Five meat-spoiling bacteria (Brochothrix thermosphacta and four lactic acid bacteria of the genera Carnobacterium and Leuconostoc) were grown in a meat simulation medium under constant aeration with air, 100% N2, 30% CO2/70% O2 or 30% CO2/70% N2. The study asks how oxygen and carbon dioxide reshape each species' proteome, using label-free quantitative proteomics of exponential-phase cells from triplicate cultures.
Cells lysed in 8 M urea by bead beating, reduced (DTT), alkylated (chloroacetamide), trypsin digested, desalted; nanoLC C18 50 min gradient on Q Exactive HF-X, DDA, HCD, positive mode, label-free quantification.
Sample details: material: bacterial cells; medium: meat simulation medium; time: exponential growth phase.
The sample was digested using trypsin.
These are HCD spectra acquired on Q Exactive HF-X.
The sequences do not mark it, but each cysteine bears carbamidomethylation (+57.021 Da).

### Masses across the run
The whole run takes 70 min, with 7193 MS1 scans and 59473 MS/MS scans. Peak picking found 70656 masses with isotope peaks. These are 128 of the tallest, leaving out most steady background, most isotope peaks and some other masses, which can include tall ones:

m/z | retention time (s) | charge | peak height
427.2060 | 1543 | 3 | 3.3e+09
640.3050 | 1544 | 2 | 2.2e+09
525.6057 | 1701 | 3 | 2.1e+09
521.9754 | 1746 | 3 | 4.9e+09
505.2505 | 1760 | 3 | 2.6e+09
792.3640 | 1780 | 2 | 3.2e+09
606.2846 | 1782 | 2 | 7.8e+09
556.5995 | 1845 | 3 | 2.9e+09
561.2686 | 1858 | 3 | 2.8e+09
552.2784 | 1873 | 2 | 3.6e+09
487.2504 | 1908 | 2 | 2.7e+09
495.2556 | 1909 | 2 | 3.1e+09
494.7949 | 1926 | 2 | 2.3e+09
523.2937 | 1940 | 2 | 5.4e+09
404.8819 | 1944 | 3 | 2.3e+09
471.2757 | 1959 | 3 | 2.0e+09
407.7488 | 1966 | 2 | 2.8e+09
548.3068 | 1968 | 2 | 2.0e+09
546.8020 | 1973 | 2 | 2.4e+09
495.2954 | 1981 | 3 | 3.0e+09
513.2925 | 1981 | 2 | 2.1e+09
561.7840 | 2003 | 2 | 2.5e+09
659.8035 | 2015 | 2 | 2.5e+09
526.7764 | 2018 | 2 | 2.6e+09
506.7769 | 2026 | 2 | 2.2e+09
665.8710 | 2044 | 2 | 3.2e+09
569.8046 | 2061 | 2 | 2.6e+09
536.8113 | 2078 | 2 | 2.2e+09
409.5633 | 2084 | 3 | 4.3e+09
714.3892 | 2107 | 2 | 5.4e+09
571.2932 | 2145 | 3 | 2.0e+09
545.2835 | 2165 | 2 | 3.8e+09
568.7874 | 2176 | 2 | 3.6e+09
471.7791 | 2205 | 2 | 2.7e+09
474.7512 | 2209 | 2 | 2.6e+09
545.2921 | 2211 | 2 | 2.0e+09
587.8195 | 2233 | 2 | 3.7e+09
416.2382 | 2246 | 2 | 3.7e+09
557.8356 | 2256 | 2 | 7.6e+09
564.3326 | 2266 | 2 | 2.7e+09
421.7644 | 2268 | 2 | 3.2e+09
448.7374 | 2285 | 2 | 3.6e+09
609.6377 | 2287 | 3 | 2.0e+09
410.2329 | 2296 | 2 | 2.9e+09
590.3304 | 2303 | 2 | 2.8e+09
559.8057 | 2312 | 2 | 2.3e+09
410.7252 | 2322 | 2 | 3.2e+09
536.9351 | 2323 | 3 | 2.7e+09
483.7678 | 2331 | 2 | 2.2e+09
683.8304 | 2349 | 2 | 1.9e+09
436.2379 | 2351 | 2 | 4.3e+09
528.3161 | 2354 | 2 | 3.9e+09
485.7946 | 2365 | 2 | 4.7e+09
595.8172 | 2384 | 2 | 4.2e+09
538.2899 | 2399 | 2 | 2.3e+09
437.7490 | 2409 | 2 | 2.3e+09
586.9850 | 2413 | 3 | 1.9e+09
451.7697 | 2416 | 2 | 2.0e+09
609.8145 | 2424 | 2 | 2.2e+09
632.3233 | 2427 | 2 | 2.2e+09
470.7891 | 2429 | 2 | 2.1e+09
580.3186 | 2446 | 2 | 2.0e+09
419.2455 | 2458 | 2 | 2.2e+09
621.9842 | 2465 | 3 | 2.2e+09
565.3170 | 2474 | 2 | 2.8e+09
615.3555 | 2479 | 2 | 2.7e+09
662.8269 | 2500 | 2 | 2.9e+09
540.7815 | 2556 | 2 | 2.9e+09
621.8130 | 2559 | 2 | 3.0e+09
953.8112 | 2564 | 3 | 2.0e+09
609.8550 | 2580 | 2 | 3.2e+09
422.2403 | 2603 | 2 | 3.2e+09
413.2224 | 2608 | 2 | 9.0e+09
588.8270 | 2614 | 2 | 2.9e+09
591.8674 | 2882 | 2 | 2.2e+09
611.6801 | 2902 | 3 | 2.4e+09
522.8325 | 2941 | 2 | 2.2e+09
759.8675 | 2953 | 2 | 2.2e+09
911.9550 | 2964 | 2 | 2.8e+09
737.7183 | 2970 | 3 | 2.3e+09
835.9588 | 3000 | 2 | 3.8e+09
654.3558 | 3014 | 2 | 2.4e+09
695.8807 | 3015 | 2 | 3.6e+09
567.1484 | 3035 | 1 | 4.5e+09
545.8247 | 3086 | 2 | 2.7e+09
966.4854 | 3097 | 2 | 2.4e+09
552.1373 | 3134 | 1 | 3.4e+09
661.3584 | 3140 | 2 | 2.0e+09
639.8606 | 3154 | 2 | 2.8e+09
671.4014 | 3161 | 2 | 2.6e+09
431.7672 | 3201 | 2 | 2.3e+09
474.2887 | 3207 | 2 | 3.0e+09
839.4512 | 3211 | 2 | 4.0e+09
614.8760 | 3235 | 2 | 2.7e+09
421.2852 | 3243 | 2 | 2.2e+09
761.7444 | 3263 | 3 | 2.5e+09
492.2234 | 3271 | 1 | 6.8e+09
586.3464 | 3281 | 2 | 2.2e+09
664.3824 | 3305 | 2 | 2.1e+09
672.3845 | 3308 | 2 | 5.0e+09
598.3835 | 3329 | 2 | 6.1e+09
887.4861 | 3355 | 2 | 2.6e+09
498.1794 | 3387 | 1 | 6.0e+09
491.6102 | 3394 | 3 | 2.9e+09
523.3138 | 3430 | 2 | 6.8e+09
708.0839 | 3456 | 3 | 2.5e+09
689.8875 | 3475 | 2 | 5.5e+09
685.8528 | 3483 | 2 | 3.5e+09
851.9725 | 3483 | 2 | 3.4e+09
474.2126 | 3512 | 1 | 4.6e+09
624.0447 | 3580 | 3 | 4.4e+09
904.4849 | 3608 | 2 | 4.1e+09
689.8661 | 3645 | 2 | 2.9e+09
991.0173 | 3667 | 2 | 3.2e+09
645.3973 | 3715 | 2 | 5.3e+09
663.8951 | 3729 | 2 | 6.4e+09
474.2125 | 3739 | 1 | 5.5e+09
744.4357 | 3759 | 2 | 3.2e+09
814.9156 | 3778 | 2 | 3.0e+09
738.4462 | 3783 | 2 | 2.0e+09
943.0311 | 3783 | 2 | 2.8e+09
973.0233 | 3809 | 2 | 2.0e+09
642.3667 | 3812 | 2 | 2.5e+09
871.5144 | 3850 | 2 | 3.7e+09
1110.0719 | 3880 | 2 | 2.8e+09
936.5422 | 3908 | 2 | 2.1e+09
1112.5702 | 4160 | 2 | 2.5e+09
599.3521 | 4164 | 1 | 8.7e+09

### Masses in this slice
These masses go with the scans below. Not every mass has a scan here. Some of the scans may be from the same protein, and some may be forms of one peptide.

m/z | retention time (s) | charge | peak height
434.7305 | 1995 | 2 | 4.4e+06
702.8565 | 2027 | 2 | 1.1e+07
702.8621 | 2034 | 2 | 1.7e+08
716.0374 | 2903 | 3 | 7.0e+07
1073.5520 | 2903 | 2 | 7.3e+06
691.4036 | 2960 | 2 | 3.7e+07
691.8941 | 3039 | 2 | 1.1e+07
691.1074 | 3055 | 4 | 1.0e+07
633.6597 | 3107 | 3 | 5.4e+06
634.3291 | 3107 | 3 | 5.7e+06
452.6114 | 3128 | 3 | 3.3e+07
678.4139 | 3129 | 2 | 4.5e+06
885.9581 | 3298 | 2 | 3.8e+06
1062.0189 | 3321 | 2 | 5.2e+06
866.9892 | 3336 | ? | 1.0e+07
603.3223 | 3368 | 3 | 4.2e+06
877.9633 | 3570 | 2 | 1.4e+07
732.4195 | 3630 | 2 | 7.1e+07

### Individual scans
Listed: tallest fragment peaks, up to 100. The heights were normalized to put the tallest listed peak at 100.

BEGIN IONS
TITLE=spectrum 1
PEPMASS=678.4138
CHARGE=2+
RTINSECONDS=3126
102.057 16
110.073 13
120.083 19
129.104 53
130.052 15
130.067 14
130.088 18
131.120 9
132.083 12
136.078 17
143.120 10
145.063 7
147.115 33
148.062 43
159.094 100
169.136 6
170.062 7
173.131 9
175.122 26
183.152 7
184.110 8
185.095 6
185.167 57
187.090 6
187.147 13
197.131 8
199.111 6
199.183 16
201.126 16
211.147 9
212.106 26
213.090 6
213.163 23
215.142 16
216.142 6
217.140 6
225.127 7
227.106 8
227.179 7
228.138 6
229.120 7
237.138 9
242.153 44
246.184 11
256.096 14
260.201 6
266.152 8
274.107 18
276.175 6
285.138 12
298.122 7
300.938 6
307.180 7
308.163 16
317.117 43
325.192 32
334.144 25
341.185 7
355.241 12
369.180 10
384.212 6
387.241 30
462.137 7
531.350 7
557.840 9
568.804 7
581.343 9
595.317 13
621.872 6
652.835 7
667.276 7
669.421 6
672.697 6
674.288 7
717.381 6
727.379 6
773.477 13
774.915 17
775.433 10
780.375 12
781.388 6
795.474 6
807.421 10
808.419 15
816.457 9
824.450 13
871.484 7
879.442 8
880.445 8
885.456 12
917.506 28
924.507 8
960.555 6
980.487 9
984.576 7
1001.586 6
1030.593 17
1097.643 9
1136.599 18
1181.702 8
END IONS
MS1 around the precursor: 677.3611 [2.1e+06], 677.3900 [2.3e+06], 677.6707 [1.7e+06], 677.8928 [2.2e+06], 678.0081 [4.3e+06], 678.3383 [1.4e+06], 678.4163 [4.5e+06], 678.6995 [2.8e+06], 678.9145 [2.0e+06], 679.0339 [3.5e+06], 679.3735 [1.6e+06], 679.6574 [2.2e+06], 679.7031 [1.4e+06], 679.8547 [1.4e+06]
Marked peaks: 175.122 = y1+ +R, 531.350 = y4+ +SLR, 773.477 = y6+ +LE, 387.241 = y6++, 1001.586 = y8+ +ID, 557.840 = y9++ +I, 621.872 = y10++ +Q, 242.153 = b2+ +LQ, 355.241 = b3+ +I, 1181.702 = b10+, 871.484 = y7-NH3+, 1097.643 = y9-NH3+, 225.127 = b2-NH3+, 102.057 = imm. E
Leading candidate: LQIIDLESLRR (60%) or LQLIDLESLRR (30%)
Source protein: Class I SAM-dependent methyltransferase (CKN69_03590, A0A2R7ZTL5)

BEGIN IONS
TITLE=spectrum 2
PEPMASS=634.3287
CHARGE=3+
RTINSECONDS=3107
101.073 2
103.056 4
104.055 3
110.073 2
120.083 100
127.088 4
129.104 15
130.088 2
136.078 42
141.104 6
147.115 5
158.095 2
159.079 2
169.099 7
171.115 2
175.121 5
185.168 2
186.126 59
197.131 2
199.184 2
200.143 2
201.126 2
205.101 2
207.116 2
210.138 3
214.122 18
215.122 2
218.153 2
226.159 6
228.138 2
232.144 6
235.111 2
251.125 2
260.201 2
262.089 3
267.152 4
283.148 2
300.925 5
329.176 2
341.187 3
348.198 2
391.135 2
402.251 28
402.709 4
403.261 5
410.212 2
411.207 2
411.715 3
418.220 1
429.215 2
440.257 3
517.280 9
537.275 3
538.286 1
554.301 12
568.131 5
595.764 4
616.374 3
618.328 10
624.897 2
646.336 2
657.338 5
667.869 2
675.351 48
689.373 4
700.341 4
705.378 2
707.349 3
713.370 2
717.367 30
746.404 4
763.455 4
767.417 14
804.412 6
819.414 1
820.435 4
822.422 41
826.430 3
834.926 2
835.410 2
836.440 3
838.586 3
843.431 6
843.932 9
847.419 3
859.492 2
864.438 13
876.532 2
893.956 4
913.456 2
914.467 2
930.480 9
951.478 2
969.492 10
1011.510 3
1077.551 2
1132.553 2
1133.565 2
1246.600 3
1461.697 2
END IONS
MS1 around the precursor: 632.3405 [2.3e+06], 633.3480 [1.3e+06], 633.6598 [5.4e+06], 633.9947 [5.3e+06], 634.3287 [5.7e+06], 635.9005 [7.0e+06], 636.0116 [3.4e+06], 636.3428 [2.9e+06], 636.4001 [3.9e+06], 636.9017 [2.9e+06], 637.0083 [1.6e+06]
Marked peaks: 175.121 = y1+ +R, 232.144 = y2+ +G, 402.251 = y4+ +GL, 517.280 = y5+ +D, 618.328 = y6+ +T, 675.351 = y7+ +G, 822.422 = y8+ +F, 411.715 = y8++, 969.492 = y9+ +F, 1132.553 = y10+ +Y, 1246.600 = y11+ +N, 843.431 = y15++, 214.122 = b2+ +NV, 554.301 = b5+ +PKD, 767.417 = b7+ +VN, 930.480 = b8+ +Y, 1077.551 = b9+ +F, 158.095 = y1-NH3+, 657.338 = y7-H2O+, 329.176 = y7-H2O++, 804.412 = y8-H2O+, 402.709 = y8-H2O++, 951.478 = y9-H2O+, 537.275 = b5-NH3+, 913.456 = b8-NH3+, 186.126 = a2+, 159.079 = internal GT, 171.115 = internal GL, 197.131 = internal VP, 205.101 = internal FG, 226.159 = internal PK, 228.138 = internal GLG, 341.187 = internal PKD, 440.257 = internal VPKD, 717.367 = internal PKDVNY, 120.083 = imm. F, 136.078 = imm. Y, 843.932 = y15++ 13C, 914.467 = b8-NH3+ 13C, 1133.565 = y10+ 13C
Leading candidate: NVPKDVNYFFGTDGLGR with an M+2 precursor (99%)
Source protein: ABC transporter permease (CKN69_08170, A0A2R7ZZB8)

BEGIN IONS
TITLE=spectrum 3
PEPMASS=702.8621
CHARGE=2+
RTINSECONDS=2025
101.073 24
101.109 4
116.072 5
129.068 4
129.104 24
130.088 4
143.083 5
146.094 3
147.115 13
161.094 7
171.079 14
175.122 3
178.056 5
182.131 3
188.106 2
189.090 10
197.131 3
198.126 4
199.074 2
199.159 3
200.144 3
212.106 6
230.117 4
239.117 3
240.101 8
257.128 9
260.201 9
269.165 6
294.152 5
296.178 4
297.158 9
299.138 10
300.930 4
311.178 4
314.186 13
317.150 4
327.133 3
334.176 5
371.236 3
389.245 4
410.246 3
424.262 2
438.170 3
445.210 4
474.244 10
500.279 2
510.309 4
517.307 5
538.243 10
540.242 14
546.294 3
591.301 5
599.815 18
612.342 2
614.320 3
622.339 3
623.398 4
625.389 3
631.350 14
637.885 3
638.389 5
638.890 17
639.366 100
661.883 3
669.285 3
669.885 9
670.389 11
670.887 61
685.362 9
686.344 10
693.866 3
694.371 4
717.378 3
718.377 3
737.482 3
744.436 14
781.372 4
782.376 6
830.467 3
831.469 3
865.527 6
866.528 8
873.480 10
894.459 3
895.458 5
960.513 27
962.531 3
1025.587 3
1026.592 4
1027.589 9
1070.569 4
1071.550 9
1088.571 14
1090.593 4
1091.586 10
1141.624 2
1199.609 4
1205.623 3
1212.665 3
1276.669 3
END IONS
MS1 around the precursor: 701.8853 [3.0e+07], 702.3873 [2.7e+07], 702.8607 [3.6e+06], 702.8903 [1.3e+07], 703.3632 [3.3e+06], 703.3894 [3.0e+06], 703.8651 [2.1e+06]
Marked peaks: 147.115 = y1+ +K, 260.201 = y2+ +L, 389.245 = y3+ +E, 517.307 = y4+ +Q, 631.350 = y5+ +N, 744.436 = y6+ +L, 873.480 = y7+ +E, 960.513 = y8+ +S, 1088.571 = y9+ +Q, 189.090 = b2+ +ST, 317.150 = b3+ +Q, 445.210 = b4+ +Q, 129.104 = y1-H2O+, 130.088 = y1-NH3+, 371.236 = y3-H2O+, 500.279 = y4-NH3+, 614.320 = y5-NH3+, 1070.569 = y9-H2O+, 1071.550 = y9-NH3+, 1199.609 = y10-NH3+, 599.815 = y10-H2O++, 171.079 = b2-H2O+, 299.138 = b3-H2O+, 161.094 = a2+, 101.073 = imm. Q, 101.109 = imm. K
Leading candidate: STQQSELNQELK (99%)
Source protein: ABC transporter permease (CKN69_08170, A0A2R7ZZB8)
Likely co-fragmented peptide: KANPVILEPM(ox)M(ox)K (2+), giving 200.144 = b2+, 294.152 = y2+, 314.186 = b3+, 510.309 = b5+, 538.243 = y4+, 623.398 = b6+, 865.527 = b8+

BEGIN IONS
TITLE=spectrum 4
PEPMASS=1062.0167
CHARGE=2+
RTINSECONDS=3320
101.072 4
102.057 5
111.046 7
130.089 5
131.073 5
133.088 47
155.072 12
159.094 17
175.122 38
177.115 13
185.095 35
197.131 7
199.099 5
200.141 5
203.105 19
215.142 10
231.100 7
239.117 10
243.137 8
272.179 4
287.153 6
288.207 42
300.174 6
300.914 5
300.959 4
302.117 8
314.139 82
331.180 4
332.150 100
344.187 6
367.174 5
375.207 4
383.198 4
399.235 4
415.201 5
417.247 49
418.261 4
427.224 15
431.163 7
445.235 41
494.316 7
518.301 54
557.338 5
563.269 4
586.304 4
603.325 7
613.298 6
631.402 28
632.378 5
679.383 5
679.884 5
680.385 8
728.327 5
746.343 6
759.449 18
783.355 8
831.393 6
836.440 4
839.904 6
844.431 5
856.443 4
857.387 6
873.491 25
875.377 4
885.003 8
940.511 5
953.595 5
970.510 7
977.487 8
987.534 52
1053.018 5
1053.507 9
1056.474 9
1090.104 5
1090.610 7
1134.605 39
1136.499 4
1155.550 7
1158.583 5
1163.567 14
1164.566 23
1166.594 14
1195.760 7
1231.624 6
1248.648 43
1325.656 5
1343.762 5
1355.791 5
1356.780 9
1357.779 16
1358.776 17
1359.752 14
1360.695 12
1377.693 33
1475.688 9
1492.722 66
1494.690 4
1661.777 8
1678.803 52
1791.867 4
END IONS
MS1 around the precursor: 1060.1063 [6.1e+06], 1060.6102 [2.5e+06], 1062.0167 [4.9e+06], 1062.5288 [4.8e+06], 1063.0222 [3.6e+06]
Marked peaks: 175.122 = y1+ +R, 288.207 = y2+ +I, 417.247 = y3+ +E, 518.301 = y4+ +T, 759.449 = y6+ +QL, 873.491 = y7+ +N, 987.534 = y8+ +N, 1134.605 = y9+ +F, 1248.648 = y10+ +N, 1377.693 = y11+ +E, 1492.722 = y12+ +D, 1678.803 = y13+ +W, 839.904 = y13++, 203.105 = b2+ +TT, 332.150 = b3+ +E, 445.235 = b4+ +I, 746.343 = b6+ +WD, 1136.499 = b9+ +ENF, 970.510 = y8-NH3+, 1231.624 = y10-NH3+, 1475.688 = y12-NH3+, 1661.777 = y13-NH3+, 831.393 = y13-NH3++, 185.095 = b2-H2O+, 314.139 = b3-H2O+, 427.224 = b4-H2O+, 857.387 = b7-H2O+, 1053.018 = p-H2O++, 1053.507 = p-NH3++, 197.131 = internal LT-H2O, 215.142 = internal LT, 231.100 = internal TE, 243.137 = internal EI, 272.179 = internal IW-CO, 300.174 = internal IW, 302.117 = internal WD, 344.187 = internal TEI, 415.201 = internal IWD, 431.163 = internal WDE, 101.072 = imm. Q, 102.057 = imm. E, 159.094 = imm. W
Leading candidate: TTEIWDENFNNQLTEIR (99%)
Source protein: Class I SAM-dependent methyltransferase (CKN69_03590, A0A2R7ZTL5)

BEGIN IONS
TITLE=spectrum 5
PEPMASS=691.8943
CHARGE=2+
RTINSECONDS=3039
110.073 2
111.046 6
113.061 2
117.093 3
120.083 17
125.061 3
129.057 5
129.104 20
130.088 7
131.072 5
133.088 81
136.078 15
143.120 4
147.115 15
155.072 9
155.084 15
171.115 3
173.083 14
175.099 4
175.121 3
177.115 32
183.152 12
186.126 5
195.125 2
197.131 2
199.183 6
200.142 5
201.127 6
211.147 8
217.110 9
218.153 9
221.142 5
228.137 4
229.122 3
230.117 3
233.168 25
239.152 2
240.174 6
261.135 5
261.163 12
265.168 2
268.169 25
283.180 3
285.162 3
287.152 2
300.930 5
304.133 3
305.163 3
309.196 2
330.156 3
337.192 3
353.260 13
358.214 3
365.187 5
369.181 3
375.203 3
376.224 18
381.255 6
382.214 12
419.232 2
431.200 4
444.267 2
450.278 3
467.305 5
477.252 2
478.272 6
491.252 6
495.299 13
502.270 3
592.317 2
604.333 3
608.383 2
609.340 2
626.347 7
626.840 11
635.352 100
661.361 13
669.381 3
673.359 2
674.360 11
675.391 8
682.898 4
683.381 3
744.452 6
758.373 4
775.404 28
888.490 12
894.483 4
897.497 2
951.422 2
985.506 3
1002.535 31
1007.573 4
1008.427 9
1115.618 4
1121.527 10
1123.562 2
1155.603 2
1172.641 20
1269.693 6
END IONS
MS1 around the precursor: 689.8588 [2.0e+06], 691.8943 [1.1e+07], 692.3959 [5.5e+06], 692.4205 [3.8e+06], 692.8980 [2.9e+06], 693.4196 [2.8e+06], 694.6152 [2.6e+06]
Marked peaks: 147.115 = y1+ +K, 218.153 = y2+ +A, 376.224 = y4+ +GT, 491.252 = y5+ +N(deam), 604.333 = y6+ +L, 661.361 = y7+ +G, 775.404 = y8+ +N, 888.490 = y9+ +I, 1002.535 = y10+ +N, 1115.618 = y11+ +I, 1172.641 = y12+ +G, 1269.693 = y13+ +P, 635.352 = y13++, 211.147 = b2+ +IP, 268.169 = b3+ +G, 381.255 = b4+ +I, 495.299 = b5+ +N, 608.383 = b6+ +I, 1007.573 = b10+, 129.104 = y1-H2O+, 130.088 = y1-NH3+, 200.142 = y2-H2O+, 201.127 = y2-NH3+, 358.214 = y4-H2O+, 758.373 = y8-NH3+, 985.506 = y10-NH3+, 626.347 = y13-H2O++, 626.840 = y13-NH3++, 478.272 = b5-NH3+, 183.152 = a2+, 240.174 = a3+, 353.260 = a4+, 467.305 = a5+, 683.381 = p-NH3++, 143.120 = internal GI-CO, 155.084 = internal PG, 171.115 = internal GI, 228.137 = internal IN, 229.122 = internal LN(deam), 230.117 = internal GTA, 285.162 = internal GIN, 382.214 = internal PGIN, 609.340 = internal PGININ
Leading candidate: IPGININGLN(deam)GTAK (99%)
Source protein: ABC transporter permease (CKN69_08170, A0A2R7ZZB8)

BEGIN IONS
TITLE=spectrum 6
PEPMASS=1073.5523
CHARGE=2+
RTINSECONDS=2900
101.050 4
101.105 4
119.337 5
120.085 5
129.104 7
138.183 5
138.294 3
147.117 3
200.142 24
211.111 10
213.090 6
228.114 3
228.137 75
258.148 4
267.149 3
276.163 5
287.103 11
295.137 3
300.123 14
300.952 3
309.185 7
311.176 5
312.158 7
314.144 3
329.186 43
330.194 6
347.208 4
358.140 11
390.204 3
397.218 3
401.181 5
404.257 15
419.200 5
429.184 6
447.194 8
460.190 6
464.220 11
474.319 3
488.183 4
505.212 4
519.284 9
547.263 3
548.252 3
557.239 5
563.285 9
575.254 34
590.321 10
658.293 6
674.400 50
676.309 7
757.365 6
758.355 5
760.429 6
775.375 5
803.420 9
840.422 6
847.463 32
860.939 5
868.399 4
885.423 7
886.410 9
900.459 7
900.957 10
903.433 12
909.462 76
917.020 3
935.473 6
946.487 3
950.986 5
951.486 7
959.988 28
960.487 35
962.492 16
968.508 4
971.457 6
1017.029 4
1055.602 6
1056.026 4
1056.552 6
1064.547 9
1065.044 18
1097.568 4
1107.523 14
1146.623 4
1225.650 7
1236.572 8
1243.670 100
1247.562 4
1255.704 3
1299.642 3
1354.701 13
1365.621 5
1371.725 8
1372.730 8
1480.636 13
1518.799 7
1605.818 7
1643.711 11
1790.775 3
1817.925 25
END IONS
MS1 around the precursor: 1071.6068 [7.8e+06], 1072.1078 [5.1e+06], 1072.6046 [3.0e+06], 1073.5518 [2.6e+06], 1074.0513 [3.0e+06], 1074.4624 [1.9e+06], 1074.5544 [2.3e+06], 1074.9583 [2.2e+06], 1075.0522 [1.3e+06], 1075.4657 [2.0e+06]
Marked peaks: 147.117 = y1+ +K, 276.163 = y2+ +E, 404.257 = y3+ +K, 519.284 = y4+ +D, 590.321 = y5+ +A, 760.429 = y7+ +GL, 847.463 = y8+ +S, 962.492 = y9+ +D, 1146.623 = y11+ +AL, 1243.670 = y12+ +P, 1371.725 = y13+ +Q, 1518.799 = y14+ +F, 803.420 = y15++ +S, 860.939 = y16++ +D, 1817.925 = y17+ +P, 909.462 = y17++, 959.988 = y18++ +T, 228.137 = b2+ +NL, 329.186 = b3+ +T, 775.375 = b7+, 903.433 = b8+ +Q, 1299.642 = b12+, 129.104 = y1-H2O+, 258.148 = y2-H2O+, 1225.650 = y12-H2O+, 1354.701 = y13-NH3+, 900.459 = y17-H2O++, 900.957 = y17-NH3++, 950.986 = y18-H2O++, 211.111 = b2-NH3+, 311.176 = b3-H2O+, 312.158 = b3-NH3+, 757.365 = b7-H2O+, 885.423 = b8-H2O+, 886.410 = b8-NH3+, 200.142 = a2+, 1064.547 = p-H2O++, 1065.044 = p-NH3++, 213.090 = internal PD, 300.123 = internal PDS, 447.194 = internal PDSF, 575.254 = internal PDSFQ, 120.085 = imm. F, 951.486 = y18-H2O++ 13C, 960.487 = y18++ 13C, 1372.730 = y13+ 13C
Leading candidate: NLTPDSFQPALDSGLADKEK (99%)
Source protein: ABC transporter permease (CKN69_08170, A0A2R7ZZB8)
Likely co-fragmented peptide: DGNAFYDEEGDMQLSETAR (2+), giving 287.103 = b3+, 347.208 = y3+, 358.140 = b4+, 505.212 = b5+, 563.285 = y5+, 935.473 = y8+, 1107.523 = y10+, 1236.572 = y11+, 1365.621 = y12+, 1480.636 = y13+, 1643.711 = y14+, 1790.775 = y15+

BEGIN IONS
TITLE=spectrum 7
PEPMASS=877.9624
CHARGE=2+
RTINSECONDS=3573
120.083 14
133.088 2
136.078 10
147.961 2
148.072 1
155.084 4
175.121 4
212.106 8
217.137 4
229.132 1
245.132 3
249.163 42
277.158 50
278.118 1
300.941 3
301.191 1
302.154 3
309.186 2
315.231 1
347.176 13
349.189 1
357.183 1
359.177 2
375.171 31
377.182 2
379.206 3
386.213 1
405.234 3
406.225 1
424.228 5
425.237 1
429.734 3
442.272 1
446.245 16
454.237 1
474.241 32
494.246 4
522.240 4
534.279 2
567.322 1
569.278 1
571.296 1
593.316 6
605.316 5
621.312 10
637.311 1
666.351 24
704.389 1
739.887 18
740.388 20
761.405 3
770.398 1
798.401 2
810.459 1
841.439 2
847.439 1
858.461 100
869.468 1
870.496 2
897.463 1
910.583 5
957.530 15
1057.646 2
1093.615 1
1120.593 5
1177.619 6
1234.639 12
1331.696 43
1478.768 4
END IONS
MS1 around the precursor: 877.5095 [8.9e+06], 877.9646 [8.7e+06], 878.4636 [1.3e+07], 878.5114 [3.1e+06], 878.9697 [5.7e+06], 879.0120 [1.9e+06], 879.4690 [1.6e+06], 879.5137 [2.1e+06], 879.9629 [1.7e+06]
Marked peaks: 175.121 = y1+ +R, 405.234 = y3+ +MV, 534.279 = y4+ +E, 605.316 = y5+ +A, 704.389 = y6+ +V, 761.405 = y7+ +G, 858.461 = y8+ +P, 429.734 = y8++, 957.530 = y9+ +V, 1120.593 = y10+ +Y, 1177.619 = y11+ +G, 1234.639 = y12+ +G, 1331.696 = y13+ +P, 666.351 = y13++, 1478.768 = y14+ +F, 739.887 = y14++, 277.158 = b2+ +YI, 424.228 = b3+ +F, 897.463 = b8+, 841.439 = y8-NH3+, 249.163 = a2+, 869.468 = a8+, 155.084 = internal PG, 212.106 = internal PGG, 217.137 = internal FP-CO, 245.132 = internal FP, 278.118 = internal GGY, 302.154 = internal FPG, 357.183 = internal GVAE, 359.177 = internal FPGG, 375.171 = internal PGGY, 454.237 = internal PGVAE, 474.241 = internal PGGYV, 571.296 = internal PGGYVP, 120.083 = imm. F, 136.078 = imm. Y, 740.388 = y14++ 13C
Leading candidate: YIFPGGYVPGVAEMVR (99%)
Source protein: Class I SAM-dependent methyltransferase (CKN69_03590, A0A2R7ZTL5)

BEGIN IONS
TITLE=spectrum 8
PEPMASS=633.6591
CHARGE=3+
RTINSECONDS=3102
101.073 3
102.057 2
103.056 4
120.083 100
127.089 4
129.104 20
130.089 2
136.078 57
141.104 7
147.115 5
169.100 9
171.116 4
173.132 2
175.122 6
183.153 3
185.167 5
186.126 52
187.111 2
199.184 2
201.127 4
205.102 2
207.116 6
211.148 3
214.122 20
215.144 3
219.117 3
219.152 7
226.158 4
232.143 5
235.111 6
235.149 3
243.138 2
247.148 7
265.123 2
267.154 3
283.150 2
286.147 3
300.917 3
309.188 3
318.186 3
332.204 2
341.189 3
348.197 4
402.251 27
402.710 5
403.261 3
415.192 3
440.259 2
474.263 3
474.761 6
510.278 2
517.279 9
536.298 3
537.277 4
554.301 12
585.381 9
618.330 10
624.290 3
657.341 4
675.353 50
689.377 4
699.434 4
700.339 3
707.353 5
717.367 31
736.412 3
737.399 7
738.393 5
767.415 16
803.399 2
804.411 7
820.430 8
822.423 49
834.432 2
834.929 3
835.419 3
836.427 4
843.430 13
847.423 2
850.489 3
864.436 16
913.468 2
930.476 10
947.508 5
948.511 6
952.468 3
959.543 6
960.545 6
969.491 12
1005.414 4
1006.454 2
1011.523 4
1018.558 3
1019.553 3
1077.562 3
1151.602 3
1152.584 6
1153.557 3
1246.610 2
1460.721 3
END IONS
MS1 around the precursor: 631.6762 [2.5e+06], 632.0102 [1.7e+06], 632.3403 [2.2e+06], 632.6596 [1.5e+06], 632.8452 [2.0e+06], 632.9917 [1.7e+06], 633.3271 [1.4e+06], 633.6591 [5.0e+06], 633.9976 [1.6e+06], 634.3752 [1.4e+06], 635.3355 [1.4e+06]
Marked peaks: 175.122 = y1+ +R, 232.143 = y2+ +G, 402.251 = y4+ +GL, 517.279 = y5+ +D, 618.330 = y6+ +T, 675.353 = y7+ +G, 822.423 = y8+ +F, 969.491 = y9+ +F, 1246.610 = y11+ +NY, 843.430 = y15++, 214.122 = b2+ +NV, 554.301 = b5+ +PKD, 767.415 = b7+ +VN, 930.476 = b8+ +Y, 657.341 = y7-H2O+, 804.411 = y8-H2O+, 402.710 = y8-H2O++, 952.468 = y9-NH3+, 537.277 = b5-NH3+, 318.186 = b6-H2O++, 186.126 = a2+, 171.116 = internal GL, 205.102 = internal FG, 226.158 = internal PK, 341.189 = internal PKD, 440.259 = internal VPKD, 717.367 = internal PKDVNY, 120.083 = imm. F, 136.078 = imm. Y
Leading candidate: NVPKDVNYFFGTDGLGR (99%)
Source protein: ABC transporter permease (CKN69_08170, A0A2R7ZZB8)

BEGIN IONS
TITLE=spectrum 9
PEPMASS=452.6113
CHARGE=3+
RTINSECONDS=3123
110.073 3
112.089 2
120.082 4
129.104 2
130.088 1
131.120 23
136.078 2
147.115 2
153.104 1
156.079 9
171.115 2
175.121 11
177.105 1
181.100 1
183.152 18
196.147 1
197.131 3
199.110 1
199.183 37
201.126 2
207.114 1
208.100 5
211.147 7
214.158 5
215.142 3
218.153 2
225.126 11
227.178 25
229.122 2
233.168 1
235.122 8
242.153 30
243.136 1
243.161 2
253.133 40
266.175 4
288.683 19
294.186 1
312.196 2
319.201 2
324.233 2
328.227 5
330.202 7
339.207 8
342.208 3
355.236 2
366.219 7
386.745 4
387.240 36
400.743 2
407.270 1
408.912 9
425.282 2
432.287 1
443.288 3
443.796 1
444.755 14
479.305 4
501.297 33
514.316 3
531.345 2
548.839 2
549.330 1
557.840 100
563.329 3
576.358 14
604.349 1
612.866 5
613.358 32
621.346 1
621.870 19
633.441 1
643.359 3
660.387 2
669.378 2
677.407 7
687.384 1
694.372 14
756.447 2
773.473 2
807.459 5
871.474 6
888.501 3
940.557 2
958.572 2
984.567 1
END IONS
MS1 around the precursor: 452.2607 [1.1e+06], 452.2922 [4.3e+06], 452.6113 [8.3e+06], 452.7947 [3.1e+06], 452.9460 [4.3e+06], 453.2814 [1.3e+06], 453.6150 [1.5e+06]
Marked peaks: 175.121 = y1+ +R, 531.345 = y4+ +SLR, 266.175 = y4++, 660.387 = y5+ +E, 773.473 = y6+ +L, 387.240 = y6++, 888.501 = y7+ +D, 444.755 = y7++, 501.297 = y8++ +I, 557.840 = y9++ +I, 621.870 = y10++ +Q, 242.153 = b2+ +LQ, 355.236 = b3+ +I, 514.316 = y4-NH3+, 643.359 = y5-NH3+, 756.447 = y6-NH3+, 871.474 = y7-NH3+, 984.567 = y8-NH3+, 548.839 = y9-H2O++, 549.330 = y9-NH3++, 612.866 = y10-H2O++, 613.358 = y10-NH3++, 225.126 = b2-NH3+, 214.158 = a2+, 199.183 = internal II-CO, 201.126 = internal SL, 215.142 = internal LE-CO, 227.178 = internal II, 229.122 = internal ID, 243.136 = internal LE, 342.208 = internal IID, 112.089 = imm. R-NH3
Leading candidate: LQIIDLESLRR (65%) or LQLIDLESLRR (30%)
Source protein: Class I SAM-dependent methyltransferase (CKN69_03590, A0A2R7ZTL5)

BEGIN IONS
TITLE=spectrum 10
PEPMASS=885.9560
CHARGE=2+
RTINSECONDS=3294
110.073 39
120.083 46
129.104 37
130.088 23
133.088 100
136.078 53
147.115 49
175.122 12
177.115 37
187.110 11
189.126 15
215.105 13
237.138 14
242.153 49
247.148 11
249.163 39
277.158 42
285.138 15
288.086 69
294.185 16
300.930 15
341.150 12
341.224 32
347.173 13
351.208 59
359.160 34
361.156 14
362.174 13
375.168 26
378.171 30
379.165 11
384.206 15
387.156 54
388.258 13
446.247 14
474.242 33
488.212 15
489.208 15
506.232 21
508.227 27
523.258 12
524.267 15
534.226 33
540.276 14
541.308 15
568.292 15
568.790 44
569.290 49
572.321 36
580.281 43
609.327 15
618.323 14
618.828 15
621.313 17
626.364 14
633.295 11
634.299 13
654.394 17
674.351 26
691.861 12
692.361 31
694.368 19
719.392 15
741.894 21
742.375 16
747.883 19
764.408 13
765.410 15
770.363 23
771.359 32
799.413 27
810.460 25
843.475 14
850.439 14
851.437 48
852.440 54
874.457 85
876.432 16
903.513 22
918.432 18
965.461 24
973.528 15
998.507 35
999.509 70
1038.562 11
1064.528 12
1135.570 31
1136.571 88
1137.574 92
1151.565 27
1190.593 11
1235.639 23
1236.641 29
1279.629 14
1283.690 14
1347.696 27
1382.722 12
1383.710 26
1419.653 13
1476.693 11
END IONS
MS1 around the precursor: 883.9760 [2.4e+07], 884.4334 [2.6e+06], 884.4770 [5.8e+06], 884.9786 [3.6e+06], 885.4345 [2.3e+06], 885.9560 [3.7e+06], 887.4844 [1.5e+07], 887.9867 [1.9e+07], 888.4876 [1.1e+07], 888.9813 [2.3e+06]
Relative to scan 7, the neutral mass is about 15.99 Da heavier. Recurring here: scan 7's b2+ and y1+. Moved by the same mass, divided by the ion's charge: that scan's y5+ to 621.313, y8+ to 874.457, y9+ to 973.528, y13+ to 1347.696, y13++ to 674.351.
Marked peaks: 175.122 = y1+ +R, 621.313 = y5+, 874.457 = y8+ +PGV, 973.528 = y9+ +V, 1347.696 = y13+, 674.351 = y13++, 747.883 = y14++ +F, 277.158 = b2+ +YI, 810.460 = y8-CH4SO+, 1283.690 = y13-CH4SO+, 249.163 = a2+, 120.083 = imm. F, 136.078 = imm. Y
Leading candidate: YIFPGGYVPGVAEM(ox)VR (90%)
Source protein: Class I SAM-dependent methyltransferase (CKN69_03590, A0A2R7ZTL5)

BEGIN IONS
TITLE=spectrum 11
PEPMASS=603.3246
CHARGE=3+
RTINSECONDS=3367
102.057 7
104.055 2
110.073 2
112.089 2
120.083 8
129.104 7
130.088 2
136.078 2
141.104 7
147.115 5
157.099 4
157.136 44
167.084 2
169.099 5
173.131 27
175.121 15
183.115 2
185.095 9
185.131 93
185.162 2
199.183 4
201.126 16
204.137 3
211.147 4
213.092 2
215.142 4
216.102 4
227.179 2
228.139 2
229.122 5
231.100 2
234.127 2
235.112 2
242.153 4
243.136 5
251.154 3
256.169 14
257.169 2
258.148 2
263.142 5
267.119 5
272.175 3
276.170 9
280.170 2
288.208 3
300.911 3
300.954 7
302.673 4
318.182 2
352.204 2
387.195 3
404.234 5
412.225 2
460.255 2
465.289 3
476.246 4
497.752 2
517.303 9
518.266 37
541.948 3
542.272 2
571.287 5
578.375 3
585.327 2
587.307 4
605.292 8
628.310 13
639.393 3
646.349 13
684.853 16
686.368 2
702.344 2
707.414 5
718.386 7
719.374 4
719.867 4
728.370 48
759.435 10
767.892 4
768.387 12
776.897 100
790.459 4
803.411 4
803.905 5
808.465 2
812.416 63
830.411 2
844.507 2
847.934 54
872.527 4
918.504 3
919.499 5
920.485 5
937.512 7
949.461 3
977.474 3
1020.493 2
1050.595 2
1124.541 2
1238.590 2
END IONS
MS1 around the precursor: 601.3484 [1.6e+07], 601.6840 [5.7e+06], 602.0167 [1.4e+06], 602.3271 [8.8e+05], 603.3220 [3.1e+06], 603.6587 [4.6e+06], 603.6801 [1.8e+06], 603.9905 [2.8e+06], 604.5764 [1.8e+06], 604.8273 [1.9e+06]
Marked peaks: 175.121 = y1+ +R, 517.303 = y3+ +WR, 302.673 = y4++ +S, 719.374 = y5+ +D, 497.752 = y7++ +FQ, 571.287 = y8++ +F, 628.310 = y9++ +N, 684.853 = y10++ +L, 728.370 = y11++ +S, 776.897 = y12++ +P, 518.266 = y12+++, 812.416 = y13++ +A, 541.948 = y13+++, 847.934 = y14++ +A, 185.131 = b2+ +IA, 256.169 = b3+ +A, 587.307 = y4-NH3+, 702.344 = y5-NH3+, 977.474 = y7-NH3+, 1124.541 = y8-NH3+, 1238.590 = y9-NH3+, 767.892 = y12-H2O++, 768.387 = y12-NH3++, 803.411 = y13-H2O++, 803.905 = y13-NH3++, 157.136 = a2+, 141.104 = internal AP-CO, 157.099 = internal PS-CO, 167.084 = internal PS-H2O, 169.099 = internal AP, 173.131 = internal SL-CO, 183.115 = internal SL-H2O, 185.095 = internal PS, 201.126 = internal SL, 228.139 = internal LN, 412.225 = internal PSLN, 112.089 = imm. R-NH3, 120.083 = imm. F
Leading candidate: IAAPSLNFFQDSWRR (90%)
Source protein: ABC transporter permease (CKN69_08170, A0A2R7ZZB8)
Likely co-fragmented peptide: IHTIIETELLEIQEK (3+), giving 147.115 = y1+, 251.154 = b2+, 352.204 = b3+, 465.289 = b4+, 578.375 = b5+, 646.349 = y5+, 707.414 = b6+, 759.435 = y6+, 808.465 = b7+, 937.512 = b8+, 1050.595 = b9+

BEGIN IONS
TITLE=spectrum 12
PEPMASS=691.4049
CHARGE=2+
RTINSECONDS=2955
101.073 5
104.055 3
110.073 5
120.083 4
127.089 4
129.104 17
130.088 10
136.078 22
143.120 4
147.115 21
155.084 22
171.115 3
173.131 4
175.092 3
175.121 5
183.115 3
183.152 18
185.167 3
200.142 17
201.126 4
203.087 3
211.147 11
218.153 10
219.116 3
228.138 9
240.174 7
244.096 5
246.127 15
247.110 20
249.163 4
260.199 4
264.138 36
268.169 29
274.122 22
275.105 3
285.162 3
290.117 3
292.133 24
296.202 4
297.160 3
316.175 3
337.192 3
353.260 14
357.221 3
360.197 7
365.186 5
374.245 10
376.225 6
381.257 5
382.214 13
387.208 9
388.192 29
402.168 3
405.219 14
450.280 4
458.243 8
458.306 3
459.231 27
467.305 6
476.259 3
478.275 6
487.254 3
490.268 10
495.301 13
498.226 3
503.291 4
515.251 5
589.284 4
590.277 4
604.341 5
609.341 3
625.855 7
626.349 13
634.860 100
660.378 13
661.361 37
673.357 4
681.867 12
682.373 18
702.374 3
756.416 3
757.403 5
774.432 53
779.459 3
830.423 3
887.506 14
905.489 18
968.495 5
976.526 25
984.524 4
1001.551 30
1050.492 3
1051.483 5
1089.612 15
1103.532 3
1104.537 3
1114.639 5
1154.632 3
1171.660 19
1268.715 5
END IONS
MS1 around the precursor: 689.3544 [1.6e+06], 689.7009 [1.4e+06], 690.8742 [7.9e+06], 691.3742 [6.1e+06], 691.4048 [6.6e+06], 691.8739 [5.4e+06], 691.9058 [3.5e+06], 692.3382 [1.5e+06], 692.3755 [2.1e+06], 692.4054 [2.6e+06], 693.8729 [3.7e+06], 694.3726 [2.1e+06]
Against scan 5, this peptide measures about 0.98 Da lighter. Shared peaks include scan 5's b2+, b3+, b4+, b5+, y1+, y2+ and y4+. Moved by the same mass: scan 5's y5+ to 490.268, y7+ to 660.378, y9+ to 887.506, y10+ to 1001.551, y11+ to 1114.639.
Marked peaks: 147.115 = y1+ +K, 218.153 = y2+ +A, 376.225 = y4+ +GT, 490.268 = y5+ +N, 660.378 = y7+ +GL, 887.506 = y9+ +IN, 1001.551 = y10+ +N, 1114.639 = y11+ +I, 1171.660 = y12+ +G, 1268.715 = y13+ +P, 634.860 = y13++, 211.147 = b2+ +IP, 268.169 = b3+ +G, 381.257 = b4+ +I, 495.301 = b5+ +N, 779.459 = b8+ +ING, 129.104 = y1-H2O+, 130.088 = y1-NH3+, 200.142 = y2-H2O+, 201.126 = y2-NH3+, 756.416 = y8-H2O+, 984.524 = y10-NH3+, 1154.632 = y12-NH3+, 625.855 = y13-H2O++, 626.349 = y13-NH3++, 478.275 = b5-NH3+, 183.152 = a2+, 240.174 = a3+, 353.260 = a4+, 467.305 = a5+, 285.162 = internal GIN, 382.214 = internal PGIN, 609.341 = internal PGININ
Leading candidate: IPGININGLNGTAK (99%)
Source protein: ABC transporter permease (CKN69_08170, A0A2R7ZZB8)
Likely co-fragmented peptide: QYIAMLGTENIK (2+), giving 260.199 = y2+, 292.133 = b2+, 374.245 = y3+, 405.219 = b3+, 476.259 = b4+, 503.291 = y4+, 604.341 = y5+, 661.361 = y6+, 905.489 = y8+, 976.526 = y9+, 1089.612 = y10+

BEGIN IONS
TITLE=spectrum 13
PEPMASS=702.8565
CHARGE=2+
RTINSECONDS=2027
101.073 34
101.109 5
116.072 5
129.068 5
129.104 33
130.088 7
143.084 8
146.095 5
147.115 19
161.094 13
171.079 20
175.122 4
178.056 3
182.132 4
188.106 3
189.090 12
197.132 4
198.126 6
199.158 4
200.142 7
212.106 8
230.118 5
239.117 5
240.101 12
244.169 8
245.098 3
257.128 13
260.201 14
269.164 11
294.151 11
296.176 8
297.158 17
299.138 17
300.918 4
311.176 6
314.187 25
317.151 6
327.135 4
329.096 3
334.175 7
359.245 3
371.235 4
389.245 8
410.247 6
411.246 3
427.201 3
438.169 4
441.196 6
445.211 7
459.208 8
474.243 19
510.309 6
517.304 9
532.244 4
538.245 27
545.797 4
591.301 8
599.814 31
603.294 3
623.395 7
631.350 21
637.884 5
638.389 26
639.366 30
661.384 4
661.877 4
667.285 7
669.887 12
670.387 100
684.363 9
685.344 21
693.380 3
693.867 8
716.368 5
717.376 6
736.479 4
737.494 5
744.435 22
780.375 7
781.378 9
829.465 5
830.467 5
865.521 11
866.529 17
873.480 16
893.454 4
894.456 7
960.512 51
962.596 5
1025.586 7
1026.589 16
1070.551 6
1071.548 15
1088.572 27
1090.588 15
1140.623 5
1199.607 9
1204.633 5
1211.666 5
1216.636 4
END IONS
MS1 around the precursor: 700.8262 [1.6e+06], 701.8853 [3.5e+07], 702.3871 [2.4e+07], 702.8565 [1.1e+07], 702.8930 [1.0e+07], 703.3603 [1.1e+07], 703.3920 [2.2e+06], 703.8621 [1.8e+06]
Same precursor as scan 3 and at about the same time. The peaks in common include scan 3's y2+, y3+, y4+, y5+, y6+, y7+, y8+ and y9+.
Marked peaks: 147.115 = y1+ +K, 260.201 = y2+ +L, 389.245 = y3+ +E, 517.304 = y4+ +Q, 631.350 = y5+ +N, 744.435 = y6+ +L, 873.480 = y7+ +E, 960.512 = y8+ +S, 1088.572 = y9+ +Q, 1216.636 = y10+ +Q, 189.090 = b2+ +ST, 317.151 = b3+ +Q, 445.211 = b4+ +Q, 532.244 = b5+ +S, 129.104 = y1-H2O+, 130.088 = y1-NH3+, 371.235 = y3-H2O+, 1071.548 = y9-NH3+, 1199.607 = y10-NH3+, 599.814 = y10-H2O++, 171.079 = b2-H2O+, 299.138 = b3-H2O+, 427.201 = b4-H2O+, 161.094 = a2+, 101.073 = imm. Q, 101.109 = imm. K
Leading candidate: STQQSELNQELK (90%)
Source protein: ABC transporter permease (CKN69_08170, A0A2R7ZZB8)
Likely co-fragmented peptide: KANPVILEPM(ox)M(ox)K (2+), giving 200.142 = b2+, 294.151 = y2+, 314.187 = b3+, 510.309 = b5+, 538.245 = y4+, 623.395 = b6+, 667.285 = y5+, 736.479 = b7+, 780.375 = y6+, 865.521 = b8+, 893.454 = y7+

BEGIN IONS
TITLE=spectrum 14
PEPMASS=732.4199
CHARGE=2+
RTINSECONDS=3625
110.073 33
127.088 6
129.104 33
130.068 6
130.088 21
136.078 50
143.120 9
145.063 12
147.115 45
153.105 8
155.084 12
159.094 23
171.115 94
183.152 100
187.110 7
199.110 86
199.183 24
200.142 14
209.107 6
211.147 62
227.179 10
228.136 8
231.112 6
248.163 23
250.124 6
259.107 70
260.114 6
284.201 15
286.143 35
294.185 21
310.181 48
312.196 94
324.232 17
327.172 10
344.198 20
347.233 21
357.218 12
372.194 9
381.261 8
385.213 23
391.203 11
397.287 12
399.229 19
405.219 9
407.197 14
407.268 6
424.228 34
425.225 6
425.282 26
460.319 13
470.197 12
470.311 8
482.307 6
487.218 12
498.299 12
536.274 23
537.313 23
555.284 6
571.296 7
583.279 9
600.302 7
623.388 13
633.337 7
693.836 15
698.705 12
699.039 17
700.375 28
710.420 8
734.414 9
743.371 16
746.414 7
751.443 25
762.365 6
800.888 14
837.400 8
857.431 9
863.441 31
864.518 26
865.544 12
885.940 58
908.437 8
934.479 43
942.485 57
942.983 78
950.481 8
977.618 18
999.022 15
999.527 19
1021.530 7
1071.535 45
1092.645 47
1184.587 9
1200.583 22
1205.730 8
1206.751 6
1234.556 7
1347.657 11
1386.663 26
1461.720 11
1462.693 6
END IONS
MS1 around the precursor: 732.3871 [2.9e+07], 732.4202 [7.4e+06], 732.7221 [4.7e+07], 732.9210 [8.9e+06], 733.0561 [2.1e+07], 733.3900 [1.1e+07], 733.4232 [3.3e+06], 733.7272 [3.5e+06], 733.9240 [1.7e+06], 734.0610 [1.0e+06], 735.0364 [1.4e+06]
Marked peaks: 147.115 = y1+ +K, 248.163 = y2+ +T, 347.233 = y3+ +V, 460.319 = y4+ +L, 623.388 = y5+ +Y, 751.443 = y6+ +Q, 977.618 = y8+ +LI, 1092.645 = y9+ +D, 1205.730 = y10+ +I, 145.063 = b2+ +SG, 259.107 = b3+ +N, 372.194 = b4+ +I, 487.218 = b5+ +D, 600.302 = b6+ +L, 129.104 = y1-H2O+, 130.088 = y1-NH3+, 734.414 = y6-NH3+, 470.197 = b5-NH3+, 583.279 = b6-NH3+, 231.112 = a3+, 344.198 = a4+, 405.219 = internal IQY, 136.078 = imm. Y
Leading candidate: SGNIDLIQYLVTK (99%)
Source protein: Class I SAM-dependent methyltransferase (CKN69_03590, A0A2R7ZTL5)
Likely co-fragmented peptide: TPILGLDVWEHAYYLNYK (3+), giving 199.110 = b2+, 310.181 = y2+, 312.196 = b3+, 424.228 = y3+, 425.282 = b4+, 482.307 = b5+, 537.313 = y4+, 700.375 = y5+, 710.420 = b7+, 863.441 = y6+, 934.479 = y7+, 1071.535 = y8+, 1200.583 = y9+, 1386.663 = y10+

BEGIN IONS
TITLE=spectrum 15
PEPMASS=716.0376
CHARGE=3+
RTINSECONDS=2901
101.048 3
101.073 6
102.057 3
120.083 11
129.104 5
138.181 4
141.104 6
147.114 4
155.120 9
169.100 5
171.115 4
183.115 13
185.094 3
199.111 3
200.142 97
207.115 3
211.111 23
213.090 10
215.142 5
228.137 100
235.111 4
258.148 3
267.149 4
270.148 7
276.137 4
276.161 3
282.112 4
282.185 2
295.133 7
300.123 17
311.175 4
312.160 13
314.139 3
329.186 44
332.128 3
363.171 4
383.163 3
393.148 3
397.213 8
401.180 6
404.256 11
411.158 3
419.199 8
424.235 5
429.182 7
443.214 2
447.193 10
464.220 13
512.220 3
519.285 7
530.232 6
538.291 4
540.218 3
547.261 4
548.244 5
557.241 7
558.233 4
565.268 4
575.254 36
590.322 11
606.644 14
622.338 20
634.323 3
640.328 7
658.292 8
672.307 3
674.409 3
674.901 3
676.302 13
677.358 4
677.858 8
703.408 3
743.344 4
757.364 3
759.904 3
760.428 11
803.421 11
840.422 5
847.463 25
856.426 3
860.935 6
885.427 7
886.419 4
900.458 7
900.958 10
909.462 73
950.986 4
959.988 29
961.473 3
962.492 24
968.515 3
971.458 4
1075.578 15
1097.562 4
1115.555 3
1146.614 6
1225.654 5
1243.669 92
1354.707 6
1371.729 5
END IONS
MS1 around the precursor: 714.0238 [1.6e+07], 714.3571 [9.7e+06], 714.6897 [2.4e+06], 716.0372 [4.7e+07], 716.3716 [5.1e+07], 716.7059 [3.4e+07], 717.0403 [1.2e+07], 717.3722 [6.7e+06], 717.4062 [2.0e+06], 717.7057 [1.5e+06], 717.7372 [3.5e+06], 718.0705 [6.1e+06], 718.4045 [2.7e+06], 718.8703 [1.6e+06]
Same neutral mass as scan 6, at another charge and at about the same time. Shared peaks include scan 6's y9+, y11+, y12+, y13+, y15++, y16++, y17++ and y18++.
Marked peaks: 147.114 = y1+ +K, 276.161 = y2+ +E, 404.256 = y3+ +K, 519.285 = y4+ +D, 590.322 = y5+ +A, 703.408 = y6+ +L, 760.428 = y7+ +G, 847.463 = y8+ +S, 424.235 = y8++, 962.492 = y9+ +D, 1075.578 = y10+ +L, 538.291 = y10++, 1146.614 = y11+ +A, 1243.669 = y12+ +P, 622.338 = y12++, 1371.729 = y13+ +Q, 759.904 = y14++ +F, 803.421 = y15++ +S, 860.935 = y16++ +D, 909.462 = y17++ +P, 606.644 = y17+++, 959.988 = y18++ +T, 640.328 = y18+++, 228.137 = b2+ +NL, 329.186 = b3+ +T, 129.104 = y1-H2O+, 258.148 = y2-H2O+, 1225.654 = y12-H2O+, 1354.707 = y13-NH3+, 677.358 = y13-H2O++, 677.858 = y13-NH3++, 900.458 = y17-H2O++, 950.986 = y18-H2O++, 211.111 = b2-NH3+, 311.175 = b3-H2O+, 312.160 = b3-NH3+, 757.364 = b7-H2O+, 885.427 = b8-H2O+, 200.142 = a2+, 141.104 = internal PA-CO, 169.100 = internal PA, 171.115 = internal GL, 185.094 = internal PD-CO, 199.111 = internal TP, 207.115 = internal SF-CO, 213.090 = internal PD, 215.142 = internal LT, 235.111 = internal SF, 276.137 = internal FQ, 282.112 = internal PDS-H2O, 282.185 = internal PAL, 300.123 = internal PDS, 314.139 = internal TPD, 363.171 = internal SFQ, 397.213 = internal PALD, 447.193 = internal PDSF, 575.254 = internal PDSFQ, 672.307 = internal PDSFQP, 101.073 = imm. Q, 102.057 = imm. E, 120.083 = imm. F, 900.958 = y17-H2O++ 13C
Leading candidate: NLTPDSFQPALDSGLADKEK (99%)
Source protein: ABC transporter permease (CKN69_08170, A0A2R7ZZB8)

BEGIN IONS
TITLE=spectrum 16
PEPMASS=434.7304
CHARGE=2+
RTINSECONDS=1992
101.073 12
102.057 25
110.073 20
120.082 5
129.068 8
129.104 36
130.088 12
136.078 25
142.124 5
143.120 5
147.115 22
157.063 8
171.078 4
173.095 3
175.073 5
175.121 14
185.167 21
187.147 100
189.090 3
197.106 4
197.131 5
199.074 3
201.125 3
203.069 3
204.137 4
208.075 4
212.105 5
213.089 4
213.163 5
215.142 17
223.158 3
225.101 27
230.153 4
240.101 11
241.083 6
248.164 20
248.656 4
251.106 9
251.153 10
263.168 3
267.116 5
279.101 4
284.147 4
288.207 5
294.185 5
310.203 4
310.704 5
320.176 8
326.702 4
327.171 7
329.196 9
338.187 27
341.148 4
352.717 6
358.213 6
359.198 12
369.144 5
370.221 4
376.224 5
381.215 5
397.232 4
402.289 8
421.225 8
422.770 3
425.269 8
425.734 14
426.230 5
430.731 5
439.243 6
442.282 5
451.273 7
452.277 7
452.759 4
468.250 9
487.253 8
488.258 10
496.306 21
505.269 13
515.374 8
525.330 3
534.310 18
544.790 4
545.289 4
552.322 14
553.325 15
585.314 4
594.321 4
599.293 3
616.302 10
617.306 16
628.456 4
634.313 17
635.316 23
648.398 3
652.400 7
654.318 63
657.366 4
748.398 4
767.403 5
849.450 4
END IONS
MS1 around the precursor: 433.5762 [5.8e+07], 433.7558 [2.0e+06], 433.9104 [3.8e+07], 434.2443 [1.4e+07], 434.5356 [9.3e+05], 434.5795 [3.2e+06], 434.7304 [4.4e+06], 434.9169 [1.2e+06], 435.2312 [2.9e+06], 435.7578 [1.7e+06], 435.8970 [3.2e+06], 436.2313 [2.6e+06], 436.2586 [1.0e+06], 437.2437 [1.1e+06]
Marked peaks: 147.115 = y1+ +K, 294.185 = y2+ +F, 381.215 = y3+ +S, 468.250 = y4+ +S, 654.318 = y6+ +GE, 767.403 = y7+ +L, 215.142 = b2+ +TL, 129.104 = y1-H2O+, 130.088 = y1-NH3+, 197.131 = b2-H2O+, 187.147 = a2+, 102.057 = imm. E, 120.082 = imm. F
Leading candidate: TLGESSFK (99%)
Source protein: ABC transporter permease (CKN69_08170, A0A2R7ZZB8)

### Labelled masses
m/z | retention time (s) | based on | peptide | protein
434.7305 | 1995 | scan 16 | TLGESSFK | ABC transporter permease (A0A2R7ZZB8)
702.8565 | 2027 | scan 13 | STQQSELNQELK | ABC transporter permease (A0A2R7ZZB8)
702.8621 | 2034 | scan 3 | STQQSELNQELK | ABC transporter permease (A0A2R7ZZB8)
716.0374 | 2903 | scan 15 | NLTPDSFQPALDSGLADKEK | ABC transporter permease (A0A2R7ZZB8)
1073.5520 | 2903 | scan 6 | NLTPDSFQPALDSGLADKEK | ABC transporter permease (A0A2R7ZZB8)
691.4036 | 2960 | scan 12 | IPGININGLNGTAK | ABC transporter permease (A0A2R7ZZB8)
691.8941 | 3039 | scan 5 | IPGININGLN(deam)GTAK | ABC transporter permease (A0A2R7ZZB8)
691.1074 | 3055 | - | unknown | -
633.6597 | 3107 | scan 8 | NVPKDVNYFFGTDGLGR | ABC transporter permease (A0A2R7ZZB8)
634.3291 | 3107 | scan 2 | NVPKDVNYFFGTDGLGR with an M+2 precursor | ABC transporter permease (A0A2R7ZZB8)
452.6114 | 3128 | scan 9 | LQIIDLESLRR (I or L uncertain) | Class I SAM-dependent methyltransferase (A0A2R7ZTL5)
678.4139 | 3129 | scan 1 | LQIIDLESLRR (I or L uncertain) | Class I SAM-dependent methyltransferase (A0A2R7ZTL5)
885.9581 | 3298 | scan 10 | YIFPGGYVPGVAEM(ox)VR | Class I SAM-dependent methyltransferase (A0A2R7ZTL5)
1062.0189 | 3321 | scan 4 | TTEIWDENFNNQLTEIR | Class I SAM-dependent methyltransferase (A0A2R7ZTL5)
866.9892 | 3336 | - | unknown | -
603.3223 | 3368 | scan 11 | IAAPSLNFFQDSWRR | ABC transporter permease (A0A2R7ZZB8)
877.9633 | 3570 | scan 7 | YIFPGGYVPGVAEMVR | Class I SAM-dependent methyltransferase (A0A2R7ZTL5)
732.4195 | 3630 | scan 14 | SGNIDLIQYLVTK | Class I SAM-dependent methyltransferase (A0A2R7ZTL5)

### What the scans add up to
- Scans 1, 4, 7, 9, 10 and 14: 4 peptides of Class I SAM-dependent methyltransferase (CKN69_03590, A0A2R7ZTL5). These scans cover residues 285-300, 307-317, 322-338 and 362-374 of its 389 residues.
- Scans 2, 3, 5, 6, 8, 11, 12, 13, 15 and 16: 6 peptides of ABC transporter permease (CKN69_08170, A0A2R7ZZB8). These scans cover residues 2-48, 94-107, 120-136 and 246-253 of its 348 residues.